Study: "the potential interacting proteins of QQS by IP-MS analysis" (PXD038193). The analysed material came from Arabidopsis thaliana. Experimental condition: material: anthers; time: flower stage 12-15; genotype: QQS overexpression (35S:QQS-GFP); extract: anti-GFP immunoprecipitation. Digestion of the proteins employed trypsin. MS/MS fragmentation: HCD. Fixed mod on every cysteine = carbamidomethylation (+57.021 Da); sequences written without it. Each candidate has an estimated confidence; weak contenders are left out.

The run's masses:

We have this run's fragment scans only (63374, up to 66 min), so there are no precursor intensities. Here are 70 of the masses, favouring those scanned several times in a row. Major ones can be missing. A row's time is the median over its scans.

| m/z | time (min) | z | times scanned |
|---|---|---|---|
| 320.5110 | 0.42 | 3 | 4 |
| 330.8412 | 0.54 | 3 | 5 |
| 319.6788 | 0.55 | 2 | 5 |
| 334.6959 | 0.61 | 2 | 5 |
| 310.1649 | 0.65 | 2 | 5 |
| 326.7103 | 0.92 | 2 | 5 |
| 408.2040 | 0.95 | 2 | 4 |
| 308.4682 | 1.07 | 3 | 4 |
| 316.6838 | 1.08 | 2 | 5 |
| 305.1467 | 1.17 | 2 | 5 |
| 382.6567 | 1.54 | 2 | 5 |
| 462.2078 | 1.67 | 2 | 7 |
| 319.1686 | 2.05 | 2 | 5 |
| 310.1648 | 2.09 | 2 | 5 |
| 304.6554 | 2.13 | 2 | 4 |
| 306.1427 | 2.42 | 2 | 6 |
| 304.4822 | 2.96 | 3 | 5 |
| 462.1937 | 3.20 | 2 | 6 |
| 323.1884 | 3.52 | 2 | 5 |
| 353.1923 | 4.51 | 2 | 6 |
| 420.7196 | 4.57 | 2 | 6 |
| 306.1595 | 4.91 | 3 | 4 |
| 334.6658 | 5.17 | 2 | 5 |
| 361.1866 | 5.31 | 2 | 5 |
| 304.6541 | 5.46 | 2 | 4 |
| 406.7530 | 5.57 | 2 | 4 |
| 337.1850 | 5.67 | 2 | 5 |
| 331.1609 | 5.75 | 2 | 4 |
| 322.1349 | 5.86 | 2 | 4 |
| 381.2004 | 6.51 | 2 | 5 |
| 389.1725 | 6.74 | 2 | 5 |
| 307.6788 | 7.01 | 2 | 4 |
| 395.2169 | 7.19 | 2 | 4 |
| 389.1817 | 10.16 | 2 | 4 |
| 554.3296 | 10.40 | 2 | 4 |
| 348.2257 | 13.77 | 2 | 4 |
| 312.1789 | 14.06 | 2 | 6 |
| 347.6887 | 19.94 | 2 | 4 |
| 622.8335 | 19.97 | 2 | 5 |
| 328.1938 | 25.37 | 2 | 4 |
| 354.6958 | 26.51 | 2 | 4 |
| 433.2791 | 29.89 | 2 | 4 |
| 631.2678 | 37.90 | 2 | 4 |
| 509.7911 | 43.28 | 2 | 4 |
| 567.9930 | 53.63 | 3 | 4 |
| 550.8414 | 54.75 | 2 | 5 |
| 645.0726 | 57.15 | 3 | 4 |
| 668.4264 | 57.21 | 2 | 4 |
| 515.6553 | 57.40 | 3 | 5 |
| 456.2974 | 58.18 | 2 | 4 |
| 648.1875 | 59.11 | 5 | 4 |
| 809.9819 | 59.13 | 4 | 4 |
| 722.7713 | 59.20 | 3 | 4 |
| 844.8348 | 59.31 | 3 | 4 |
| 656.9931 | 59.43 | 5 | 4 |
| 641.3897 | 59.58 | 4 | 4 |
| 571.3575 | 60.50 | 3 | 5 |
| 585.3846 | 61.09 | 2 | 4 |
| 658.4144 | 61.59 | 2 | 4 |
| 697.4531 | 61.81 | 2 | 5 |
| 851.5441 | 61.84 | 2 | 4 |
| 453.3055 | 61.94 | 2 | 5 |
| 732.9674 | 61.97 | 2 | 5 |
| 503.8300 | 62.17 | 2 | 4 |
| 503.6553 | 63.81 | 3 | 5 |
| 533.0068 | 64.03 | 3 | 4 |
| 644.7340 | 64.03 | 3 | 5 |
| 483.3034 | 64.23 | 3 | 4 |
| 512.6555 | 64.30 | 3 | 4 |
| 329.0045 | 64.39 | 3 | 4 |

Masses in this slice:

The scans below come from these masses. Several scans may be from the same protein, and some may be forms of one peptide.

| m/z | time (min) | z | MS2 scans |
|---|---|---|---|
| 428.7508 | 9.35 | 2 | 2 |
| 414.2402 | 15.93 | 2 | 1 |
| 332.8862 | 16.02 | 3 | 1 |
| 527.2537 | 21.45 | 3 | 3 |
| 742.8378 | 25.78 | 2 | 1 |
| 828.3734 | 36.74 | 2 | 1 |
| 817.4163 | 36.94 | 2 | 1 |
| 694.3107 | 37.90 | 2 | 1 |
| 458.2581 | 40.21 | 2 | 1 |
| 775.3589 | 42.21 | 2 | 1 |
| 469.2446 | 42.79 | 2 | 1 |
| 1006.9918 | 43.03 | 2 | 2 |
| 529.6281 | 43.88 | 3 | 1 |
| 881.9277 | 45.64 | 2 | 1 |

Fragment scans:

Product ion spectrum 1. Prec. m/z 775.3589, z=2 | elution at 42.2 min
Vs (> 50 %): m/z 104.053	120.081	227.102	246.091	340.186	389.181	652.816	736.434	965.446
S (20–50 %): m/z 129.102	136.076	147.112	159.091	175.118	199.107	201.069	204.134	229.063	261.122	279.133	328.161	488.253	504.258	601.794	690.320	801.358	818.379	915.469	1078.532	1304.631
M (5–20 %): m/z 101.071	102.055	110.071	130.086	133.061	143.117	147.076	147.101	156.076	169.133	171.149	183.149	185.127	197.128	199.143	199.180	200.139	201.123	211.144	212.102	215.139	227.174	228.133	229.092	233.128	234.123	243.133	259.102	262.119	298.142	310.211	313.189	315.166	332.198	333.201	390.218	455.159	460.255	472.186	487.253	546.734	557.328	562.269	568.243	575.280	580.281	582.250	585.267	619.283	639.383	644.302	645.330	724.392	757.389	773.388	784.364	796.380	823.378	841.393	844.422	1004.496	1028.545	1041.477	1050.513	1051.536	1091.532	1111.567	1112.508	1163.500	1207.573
Ranked matches:
1) MNPELFQADNWGK	0.99
Ion assignments: 101.071 imm Q, 102.055 imm E, 104.053 imm M, 120.081 imm F, 129.102 y1-H2O, 130.086 y1-NH3, 147.112 y1, 159.091 imm W, 204.134 y2, 229.063 b2-NH3, 246.091 b2, 340.186 internal-PEL, 390.218 y3, 455.159 b4-NH3, 460.255 internal-LFQA, 472.186 b4, 487.253 internal-PELF, 504.258 y4, 568.243 b5-NH3, 585.267 b5, 619.283 y5, 644.302 y11-NH3 2+, 652.816 y11 2+, 690.320 y6, 801.358 y7-NH3, 818.379 y7, 965.446 y8, 1078.532 y9, 1207.573 y10, 1304.631 y11

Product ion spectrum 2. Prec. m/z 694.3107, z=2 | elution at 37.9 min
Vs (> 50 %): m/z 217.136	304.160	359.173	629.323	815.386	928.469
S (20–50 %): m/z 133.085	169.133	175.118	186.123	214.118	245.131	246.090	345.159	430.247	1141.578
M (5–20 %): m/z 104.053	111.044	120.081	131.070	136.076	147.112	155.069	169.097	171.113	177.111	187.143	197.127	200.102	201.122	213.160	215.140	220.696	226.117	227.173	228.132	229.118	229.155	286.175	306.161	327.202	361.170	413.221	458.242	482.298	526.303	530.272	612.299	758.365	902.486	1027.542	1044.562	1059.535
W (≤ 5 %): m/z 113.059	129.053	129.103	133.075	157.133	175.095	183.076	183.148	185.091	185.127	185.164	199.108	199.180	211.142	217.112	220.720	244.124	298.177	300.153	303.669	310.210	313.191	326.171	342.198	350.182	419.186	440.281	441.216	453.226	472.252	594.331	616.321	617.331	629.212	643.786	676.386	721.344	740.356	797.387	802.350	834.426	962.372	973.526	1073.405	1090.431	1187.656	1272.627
Ranked matches:
1) TPVQCYADFMR	0.90
Ion assignments: 104.053 imm M, 120.081 imm F, 136.076 imm Y, 171.113 a2, 175.118 y1, 199.108 b2, 298.177 b3, 306.161 y2, 453.226 y3, 643.786 y10 2+, 802.350 y6, 962.372 y7, 1073.405 y8-NH3, 1090.431 y8
Looks chimeric with: IMNVLGEPIDER/2 at m/z 693.36, with 245.131 b2, 304.160 y2, 359.173 b3, 419.186 y3, 458.242 b4, 629.323 y5, 758.365 y6, 815.386 y7, 928.469 y8, 1027.542 y9, 1141.578 y10, 1272.627 y11

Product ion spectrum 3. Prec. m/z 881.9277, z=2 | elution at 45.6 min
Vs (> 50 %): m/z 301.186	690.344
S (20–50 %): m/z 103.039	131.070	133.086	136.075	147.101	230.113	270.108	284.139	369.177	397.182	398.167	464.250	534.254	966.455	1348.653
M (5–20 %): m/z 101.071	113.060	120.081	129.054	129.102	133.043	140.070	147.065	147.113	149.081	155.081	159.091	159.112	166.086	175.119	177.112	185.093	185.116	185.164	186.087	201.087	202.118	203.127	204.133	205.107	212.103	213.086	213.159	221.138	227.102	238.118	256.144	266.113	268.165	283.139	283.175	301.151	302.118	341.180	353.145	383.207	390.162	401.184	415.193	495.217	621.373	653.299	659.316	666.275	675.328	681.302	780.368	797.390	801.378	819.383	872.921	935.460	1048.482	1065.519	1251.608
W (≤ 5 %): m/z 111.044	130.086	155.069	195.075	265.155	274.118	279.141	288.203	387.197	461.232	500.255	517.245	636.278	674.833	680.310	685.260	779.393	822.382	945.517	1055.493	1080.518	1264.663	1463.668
Ranked matches:
1) QTANPWVFEPEYPGK	0.99
Ion assignments: 101.071 a1, 120.081 imm F, 129.102 y1-H2O, 130.086 y1-NH3, 136.075 imm Y, 147.113 y1, 155.081 internal-PG, 159.091 imm W, 186.087 internal-AN, 202.118 a2, 204.133 y2, 212.103 b2-H2O, 213.086 b2-NH3, 227.102 internal-EP, 230.113 b2, 256.144 internal-PW-CO, 283.139 b3-H2O, 283.175 y3-H2O, 284.139 internal-PW, 301.151 b3, 301.186 y3, 383.207 internal-PWV, 387.197 a4, 390.162 internal-PEY, 397.182 b4-H2O, 398.167 b4-NH3, 415.193 b4, 464.250 y4, 495.217 b5-NH3, 659.316 internal-PWVFE, 674.833 y11 2+, 675.328 y11 2+ isotope, 680.310 b6-H2O, 681.302 b6-NH3, 690.344 y6, 780.368 b7-NH3, 797.390 b7, 801.378 y7-H2O, 819.383 y7, 872.921 prec-H2O 2+, 966.455 y8, 1055.493 b9-H2O, 1065.519 y9, 1251.608 y10, 1348.653 y11

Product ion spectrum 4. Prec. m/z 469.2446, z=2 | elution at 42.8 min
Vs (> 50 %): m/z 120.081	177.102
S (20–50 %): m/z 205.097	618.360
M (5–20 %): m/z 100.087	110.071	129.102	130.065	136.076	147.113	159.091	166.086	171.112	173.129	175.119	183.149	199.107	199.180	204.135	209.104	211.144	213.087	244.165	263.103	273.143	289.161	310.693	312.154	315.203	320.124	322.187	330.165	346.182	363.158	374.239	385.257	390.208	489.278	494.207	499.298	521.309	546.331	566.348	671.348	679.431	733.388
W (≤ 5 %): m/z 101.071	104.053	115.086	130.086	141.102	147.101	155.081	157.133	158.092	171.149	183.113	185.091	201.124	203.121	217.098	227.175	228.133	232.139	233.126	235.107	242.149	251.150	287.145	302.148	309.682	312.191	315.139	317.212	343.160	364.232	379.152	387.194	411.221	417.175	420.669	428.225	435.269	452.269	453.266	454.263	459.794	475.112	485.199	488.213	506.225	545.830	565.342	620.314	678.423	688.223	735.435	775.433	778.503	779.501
Ranked matches:
1) GFDPFGLGK	0.99
Ion assignments: 120.081 imm F, 129.102 y1-H2O, 130.086 y1-NH3, 147.113 y1, 177.102 a2, 204.135 y2, 205.097 b2, 228.133 internal-GLG, 302.148 internal-PFG, 309.682 y6 2+, 320.124 b3, 374.239 y4, 417.175 b4, 521.309 y5, 618.360 y6, 733.388 y7

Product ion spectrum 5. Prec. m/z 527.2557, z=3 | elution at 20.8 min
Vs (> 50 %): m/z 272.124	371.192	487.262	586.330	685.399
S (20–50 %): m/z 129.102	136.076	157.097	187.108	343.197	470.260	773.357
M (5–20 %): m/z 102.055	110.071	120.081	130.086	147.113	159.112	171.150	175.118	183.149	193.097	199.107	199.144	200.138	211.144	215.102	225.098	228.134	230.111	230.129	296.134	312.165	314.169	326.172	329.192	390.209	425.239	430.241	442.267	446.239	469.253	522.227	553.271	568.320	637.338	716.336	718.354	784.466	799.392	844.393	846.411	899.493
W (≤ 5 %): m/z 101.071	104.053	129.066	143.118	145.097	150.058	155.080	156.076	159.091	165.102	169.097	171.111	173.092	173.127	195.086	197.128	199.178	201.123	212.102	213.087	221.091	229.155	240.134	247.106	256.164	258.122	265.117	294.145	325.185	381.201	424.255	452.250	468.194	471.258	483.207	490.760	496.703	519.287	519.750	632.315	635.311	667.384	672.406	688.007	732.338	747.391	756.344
Ranked matches:
1) SHAPELTAGYYNTR	0.90
Ion assignments: 102.055 imm E, 110.071 imm H, 136.076 imm Y, 175.118 y1, 225.098 b2, 296.134 b3, 390.209 y3, 522.227 b5, 553.271 y4, 635.311 b6, 716.336 y5, 718.354 b7-H2O, 773.357 y6, 844.393 y7, 846.411 b9-H2O

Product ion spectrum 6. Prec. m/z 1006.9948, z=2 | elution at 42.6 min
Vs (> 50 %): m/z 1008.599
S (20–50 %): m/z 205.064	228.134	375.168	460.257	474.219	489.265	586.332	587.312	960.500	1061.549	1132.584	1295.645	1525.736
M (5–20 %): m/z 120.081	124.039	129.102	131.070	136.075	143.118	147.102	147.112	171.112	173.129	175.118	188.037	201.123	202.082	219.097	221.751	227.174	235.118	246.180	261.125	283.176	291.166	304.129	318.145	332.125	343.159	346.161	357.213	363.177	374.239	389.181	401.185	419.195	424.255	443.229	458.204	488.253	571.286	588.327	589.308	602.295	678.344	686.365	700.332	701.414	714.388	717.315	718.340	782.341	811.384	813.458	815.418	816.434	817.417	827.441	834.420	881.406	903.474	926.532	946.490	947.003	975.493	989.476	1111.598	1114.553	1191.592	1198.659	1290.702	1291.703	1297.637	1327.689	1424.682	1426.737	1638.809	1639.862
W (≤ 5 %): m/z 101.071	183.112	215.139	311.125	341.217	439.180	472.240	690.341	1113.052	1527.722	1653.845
Ranked matches:
1) AVGM[+15.9949]LTEYATGSDLVDQVK	0.99
Ion assignments: 101.071 imm Q, 129.102 y1-H2O, 136.075 imm Y, 143.118 a2, 147.112 y1, 171.112 b2, 228.134 b3, 246.180 y2, 304.129 internal-VGM[+15.9949], 318.145 internal-GM[+15.9949]L, 343.159 internal-VDQ, 357.213 y3-NH3, 374.239 y3, 375.168 b4, 419.195 internal-GM[+15.9949]LT, 424.255 b5-CH4SO, 460.257 a5, 472.240 y4-NH3, 488.253 b5, 489.265 y4, 571.286 b6-H2O, 588.327 y5, 589.308 b6, 700.332 b7-H2O, 701.414 y6, 718.340 b7, 816.434 y7, 881.406 b8, 903.474 y8, 960.500 y9, 1061.549 y10, 1132.584 y11, 1295.645 y12, 1424.682 y13, 1525.736 y14, 1638.809 y15

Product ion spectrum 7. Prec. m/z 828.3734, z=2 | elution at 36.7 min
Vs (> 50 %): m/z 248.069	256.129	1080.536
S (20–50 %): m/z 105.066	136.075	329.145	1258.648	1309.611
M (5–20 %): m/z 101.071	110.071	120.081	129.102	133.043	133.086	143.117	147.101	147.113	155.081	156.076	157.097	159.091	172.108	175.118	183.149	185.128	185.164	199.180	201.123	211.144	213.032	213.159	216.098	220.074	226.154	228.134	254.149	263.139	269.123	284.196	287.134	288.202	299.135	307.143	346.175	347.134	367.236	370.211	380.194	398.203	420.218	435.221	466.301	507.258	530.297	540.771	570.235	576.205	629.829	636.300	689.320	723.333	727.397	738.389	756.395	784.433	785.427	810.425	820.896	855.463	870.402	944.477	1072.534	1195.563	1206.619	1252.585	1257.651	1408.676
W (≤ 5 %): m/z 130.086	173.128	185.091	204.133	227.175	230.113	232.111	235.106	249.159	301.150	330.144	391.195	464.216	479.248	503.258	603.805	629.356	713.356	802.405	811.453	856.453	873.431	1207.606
Ranked matches:
1) SCVGGDPIFSESLCK	0.99
Ion assignments: 120.081 imm F, 129.102 y1-H2O, 130.086 y1-NH3, 133.043 imm C(cam), 147.113 y1, 220.074 a2, 248.069 b2, 307.143 y2, 329.145 internal-VGGD, 347.134 b3, 507.258 y4, 540.771 y9 2+, 576.205 b6, 636.300 y5, 723.333 y6, 870.402 y7, 1080.536 y9, 1195.563 y10, 1252.585 y11, 1309.611 y12, 1408.676 y13

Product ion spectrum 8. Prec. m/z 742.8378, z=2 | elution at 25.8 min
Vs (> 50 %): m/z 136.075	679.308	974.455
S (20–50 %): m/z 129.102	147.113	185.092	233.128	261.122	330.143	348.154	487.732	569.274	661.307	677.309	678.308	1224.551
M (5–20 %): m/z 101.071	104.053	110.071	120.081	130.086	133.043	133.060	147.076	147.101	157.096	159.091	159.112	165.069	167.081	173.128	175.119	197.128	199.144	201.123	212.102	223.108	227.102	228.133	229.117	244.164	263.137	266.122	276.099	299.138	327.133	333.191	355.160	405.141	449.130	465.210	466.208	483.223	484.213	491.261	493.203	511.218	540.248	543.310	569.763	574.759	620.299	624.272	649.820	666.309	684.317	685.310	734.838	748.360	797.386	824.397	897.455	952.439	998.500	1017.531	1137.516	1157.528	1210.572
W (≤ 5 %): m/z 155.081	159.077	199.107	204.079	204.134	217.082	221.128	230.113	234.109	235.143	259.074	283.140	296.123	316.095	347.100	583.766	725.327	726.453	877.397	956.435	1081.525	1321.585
Ranked matches:
1) YPSYPEQEGTWK	0.99
Ion assignments: 101.071 imm Q, 129.102 y1-H2O, 130.086 y1-NH3, 136.075 imm Y, 147.113 y1, 157.096 internal-PS-CO, 159.077 internal-GT, 159.091 imm W, 167.081 internal-PS-H2O, 185.092 internal-PS, 199.107 internal-PE-CO, 227.102 internal-PE, 233.128 a2, 261.122 b2, 330.143 b3-H2O, 333.191 y2, 348.154 b3, 355.160 internal-PEQ, 483.223 a4, 487.732 y8 2+, 491.261 y4, 493.203 b4-H2O, 511.218 b4, 620.299 y5, 661.307 y11 2+, 748.360 y6, 877.397 y7, 956.435 y8-H2O, 974.455 y8, 1137.516 y9, 1224.551 y10

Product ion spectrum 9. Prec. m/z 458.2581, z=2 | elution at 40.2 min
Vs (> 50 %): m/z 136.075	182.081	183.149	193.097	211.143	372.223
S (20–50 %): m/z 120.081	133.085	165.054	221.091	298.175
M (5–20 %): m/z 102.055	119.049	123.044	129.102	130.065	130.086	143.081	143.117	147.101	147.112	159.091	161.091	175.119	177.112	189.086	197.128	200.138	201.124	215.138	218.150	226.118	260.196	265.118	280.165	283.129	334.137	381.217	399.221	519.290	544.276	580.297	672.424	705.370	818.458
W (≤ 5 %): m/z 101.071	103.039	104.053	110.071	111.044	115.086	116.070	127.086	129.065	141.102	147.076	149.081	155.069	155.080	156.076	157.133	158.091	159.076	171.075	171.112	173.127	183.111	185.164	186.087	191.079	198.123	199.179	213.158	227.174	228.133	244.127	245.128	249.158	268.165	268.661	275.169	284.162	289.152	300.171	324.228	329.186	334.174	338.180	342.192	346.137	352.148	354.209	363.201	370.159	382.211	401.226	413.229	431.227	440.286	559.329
Ranked matches:
1) PLWFPGAK	0.99
Ion assignments: 120.081 imm F, 129.102 y1-H2O, 130.086 y1-NH3, 147.112 y1, 159.091 imm W, 183.149 a2, 200.138 y2-H2O, 201.124 y2-NH3, 211.143 b2, 218.150 y2, 226.118 internal-PGA, 275.169 y3, 354.209 y4-H2O, 372.223 y4, 519.290 y5, 705.370 y6, 818.458 y7

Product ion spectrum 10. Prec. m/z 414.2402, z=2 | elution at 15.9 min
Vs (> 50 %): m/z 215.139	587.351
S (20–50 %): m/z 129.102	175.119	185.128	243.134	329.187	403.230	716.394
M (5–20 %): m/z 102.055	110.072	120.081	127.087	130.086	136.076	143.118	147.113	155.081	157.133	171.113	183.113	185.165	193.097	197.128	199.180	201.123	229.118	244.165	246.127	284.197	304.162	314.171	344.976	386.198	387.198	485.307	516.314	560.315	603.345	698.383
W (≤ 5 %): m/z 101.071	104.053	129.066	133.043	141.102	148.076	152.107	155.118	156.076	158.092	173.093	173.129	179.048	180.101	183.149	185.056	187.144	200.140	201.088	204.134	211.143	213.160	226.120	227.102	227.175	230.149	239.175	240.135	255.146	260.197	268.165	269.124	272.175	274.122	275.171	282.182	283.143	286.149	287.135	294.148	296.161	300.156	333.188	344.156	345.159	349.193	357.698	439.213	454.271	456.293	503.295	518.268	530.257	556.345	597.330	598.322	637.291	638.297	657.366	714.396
Ranked matches:
1) LGPGGLTGR	0.75
2) anything else	0.25
Ion assignments: 143.118 a2, 158.092 y1-NH3, 171.113 b2, 175.119 y1, 268.165 b3, 329.187 y7 2+, 333.188 y3, 357.698 y8 2+, 503.295 y5, 560.315 y6, 657.366 y7, 714.396 y8

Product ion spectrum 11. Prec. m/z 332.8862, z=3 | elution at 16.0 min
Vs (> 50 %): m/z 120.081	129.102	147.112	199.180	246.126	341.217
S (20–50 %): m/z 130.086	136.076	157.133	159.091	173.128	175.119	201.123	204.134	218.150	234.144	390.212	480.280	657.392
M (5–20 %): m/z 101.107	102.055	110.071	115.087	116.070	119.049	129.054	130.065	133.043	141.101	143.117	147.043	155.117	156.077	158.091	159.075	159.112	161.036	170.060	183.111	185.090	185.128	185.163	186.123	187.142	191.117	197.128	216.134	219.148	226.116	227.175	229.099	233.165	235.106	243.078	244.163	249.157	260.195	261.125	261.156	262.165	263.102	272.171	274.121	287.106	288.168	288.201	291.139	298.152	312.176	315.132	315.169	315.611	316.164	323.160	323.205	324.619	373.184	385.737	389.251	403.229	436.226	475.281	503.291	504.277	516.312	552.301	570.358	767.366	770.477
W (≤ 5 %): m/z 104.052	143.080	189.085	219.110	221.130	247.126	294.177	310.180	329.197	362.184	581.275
Ranked matches:
1) IIISTKPPK	0.95
Ion assignments: 101.107 imm K, 129.102 y1-H2O, 130.086 y1-NH3, 147.112 y1, 199.180 a2, 227.175 b2, 244.163 y2, 323.205 y3-H2O, 329.197 y6 2+, 341.217 y3, 385.737 y7 2+, 570.358 y5, 657.392 y6, 770.477 y7

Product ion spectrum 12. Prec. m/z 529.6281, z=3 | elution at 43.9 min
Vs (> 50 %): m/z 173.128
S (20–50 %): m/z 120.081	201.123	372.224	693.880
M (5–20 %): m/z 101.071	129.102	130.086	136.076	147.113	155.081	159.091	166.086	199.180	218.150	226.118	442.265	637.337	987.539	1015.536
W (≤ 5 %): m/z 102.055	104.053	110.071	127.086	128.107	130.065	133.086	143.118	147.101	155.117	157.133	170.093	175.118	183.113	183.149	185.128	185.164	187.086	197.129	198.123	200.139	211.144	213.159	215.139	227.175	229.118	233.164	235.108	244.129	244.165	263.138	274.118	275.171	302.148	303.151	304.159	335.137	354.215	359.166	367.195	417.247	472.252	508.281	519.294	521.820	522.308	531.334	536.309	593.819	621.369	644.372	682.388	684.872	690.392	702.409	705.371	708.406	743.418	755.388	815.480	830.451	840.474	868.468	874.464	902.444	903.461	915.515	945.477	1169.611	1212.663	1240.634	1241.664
Against scan 9, this peptide measures about 671.36 Da heavier. Shared peaks include that scan's y1, y2, y3, y4, y5 and y6.
Ranked matches:
1) TVISDRPLWFPGAK	0.99
Ion assignments: 120.081 imm F, 127.086 internal-PG-CO, 129.102 y1-H2O, 130.086 y1-NH3, 147.113 y1, 155.081 internal-PG, 159.091 imm W, 173.128 a2, 183.113 b2-H2O, 183.149 internal-PL-CO, 185.164 internal-VI-CO, 200.139 y2-H2O, 201.123 b2, 211.144 internal-PL, 213.159 internal-VI, 218.150 y2, 226.118 internal-PGA, 275.171 y3, 302.148 internal-FPG, 354.215 y4-H2O, 359.166 internal-SDR, 372.224 y4, 472.252 internal-ISDR, 519.294 y5, 536.309 y9 2+, 593.819 y10 2+, 637.337 y11 2+, 684.872 y12-H2O 2+, 693.880 y12 2+, 705.371 y6, 743.418 y13 2+, 915.515 y8, 1169.611 y10-NH3

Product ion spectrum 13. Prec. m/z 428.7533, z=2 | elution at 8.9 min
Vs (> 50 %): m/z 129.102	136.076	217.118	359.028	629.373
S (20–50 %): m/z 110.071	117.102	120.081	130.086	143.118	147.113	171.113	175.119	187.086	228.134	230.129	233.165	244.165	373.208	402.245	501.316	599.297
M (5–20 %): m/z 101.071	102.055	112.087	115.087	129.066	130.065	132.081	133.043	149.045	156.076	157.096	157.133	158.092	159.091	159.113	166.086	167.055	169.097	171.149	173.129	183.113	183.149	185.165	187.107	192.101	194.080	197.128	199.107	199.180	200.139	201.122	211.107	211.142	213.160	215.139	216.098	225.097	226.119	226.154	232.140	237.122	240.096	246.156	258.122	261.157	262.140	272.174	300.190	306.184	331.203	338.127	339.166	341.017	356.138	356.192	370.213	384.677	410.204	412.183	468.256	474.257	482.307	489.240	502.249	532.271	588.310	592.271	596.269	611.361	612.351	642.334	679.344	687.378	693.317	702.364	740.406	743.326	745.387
Ranked matches:
1) VQQVAVGR	0.99
Ion assignments: 101.071 imm Q, 112.087 imm R-NH3, 158.092 y1-NH3, 175.119 y1, 200.139 a2, 211.107 b2-NH3, 228.134 b2, 232.140 y2, 339.166 b3-NH3, 356.192 b3, 402.245 y4, 501.316 y5, 612.351 y6-NH3, 629.373 y6, 740.406 y7-NH3

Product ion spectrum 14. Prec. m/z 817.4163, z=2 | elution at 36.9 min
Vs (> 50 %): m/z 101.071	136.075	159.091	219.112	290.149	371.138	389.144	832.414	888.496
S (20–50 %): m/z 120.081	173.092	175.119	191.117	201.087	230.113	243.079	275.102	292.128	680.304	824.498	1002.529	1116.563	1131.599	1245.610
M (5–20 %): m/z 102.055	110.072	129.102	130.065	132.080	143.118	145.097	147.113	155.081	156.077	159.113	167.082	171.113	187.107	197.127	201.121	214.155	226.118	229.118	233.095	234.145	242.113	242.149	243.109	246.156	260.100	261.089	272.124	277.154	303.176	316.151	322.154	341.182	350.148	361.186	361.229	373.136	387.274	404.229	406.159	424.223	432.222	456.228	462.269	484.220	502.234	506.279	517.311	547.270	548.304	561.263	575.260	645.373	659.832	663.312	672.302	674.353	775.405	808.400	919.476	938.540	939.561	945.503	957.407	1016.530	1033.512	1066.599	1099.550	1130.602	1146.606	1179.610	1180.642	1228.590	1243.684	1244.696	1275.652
Ranked matches:
1) AFAVENGIGTIEEQR	0.99
Ion assignments: 101.071 imm Q, 102.055 imm E, 120.081 imm F, 175.119 y1, 191.117 a2, 219.112 b2, 290.149 b3, 303.176 y2, 432.222 y3, 561.263 y4, 672.302 b7-NH3, 674.353 y5, 775.405 y6, 808.400 prec-H2O 2+, 832.414 y7, 945.503 y8, 1002.529 y9, 1099.550 y10-NH3, 1116.563 y10, 1228.590 y11-NH3, 1245.610 y11

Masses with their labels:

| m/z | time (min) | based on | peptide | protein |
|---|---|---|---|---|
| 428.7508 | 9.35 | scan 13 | VQQVAVGR | UGE2 (or a close relative) |
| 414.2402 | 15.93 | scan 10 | LGPGGLTGR (uncertain) | rpoB, if the peptide is right |
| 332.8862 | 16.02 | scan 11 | IIISTKPPK | PLC2 (or a close relative) |
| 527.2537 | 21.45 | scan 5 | SHAPELTAGYYNTR | BAM1 |
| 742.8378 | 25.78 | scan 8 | YPSYPEQEGTWK | BAM1 |
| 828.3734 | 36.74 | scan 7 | SCVGGDPIFSESLCK | rpoB |
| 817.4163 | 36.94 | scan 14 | AFAVENGIGTIEEQR | BAM1 |
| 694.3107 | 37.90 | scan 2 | TPVQCYADFMR | BAM1 |
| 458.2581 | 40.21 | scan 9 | PLWFPGAK | LHCB4.2 |
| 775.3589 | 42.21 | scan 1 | MNPELFQADNWGK | BAM1 |
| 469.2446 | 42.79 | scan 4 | GFDPFGLGK | LHCB4.2 (or a close relative) |
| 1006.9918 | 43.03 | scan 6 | AVGM[+15.9949]LTEYATGSDLVDQVK | OHP2 |
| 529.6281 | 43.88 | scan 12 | TVISDRPLWFPGAK | LHCB4.2 |
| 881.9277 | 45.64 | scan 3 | QTANPWVFEPEYPGK | rpoB |

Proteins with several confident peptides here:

- Scans 1, 2, 5, 8 and 14: 5 peptides of Beta-amylase 1, chloroplastic (BAM1, Q9LIR6). These scans cover residues 75-89, 243-253, 282-293, 404-417 and 518-530 of its 575 residues.
- Scans 3 and 7: 2 peptides of DNA-directed RNA polymerase subunit beta (rpoB, P50546). These scans cover residues 231-245 and 912-926 of its 1072 residues. Scan 10 may belong here too.
- Scans 4, 9 and 12: 3 peptides of Chlorophyll a-b binding protein CP29.2, chloroplastic (LHCB4.2, Q9XF88). These scans cover residues 47-60 and 74-82 of its 287 residues. 1 of the peptides could also come from a close relative.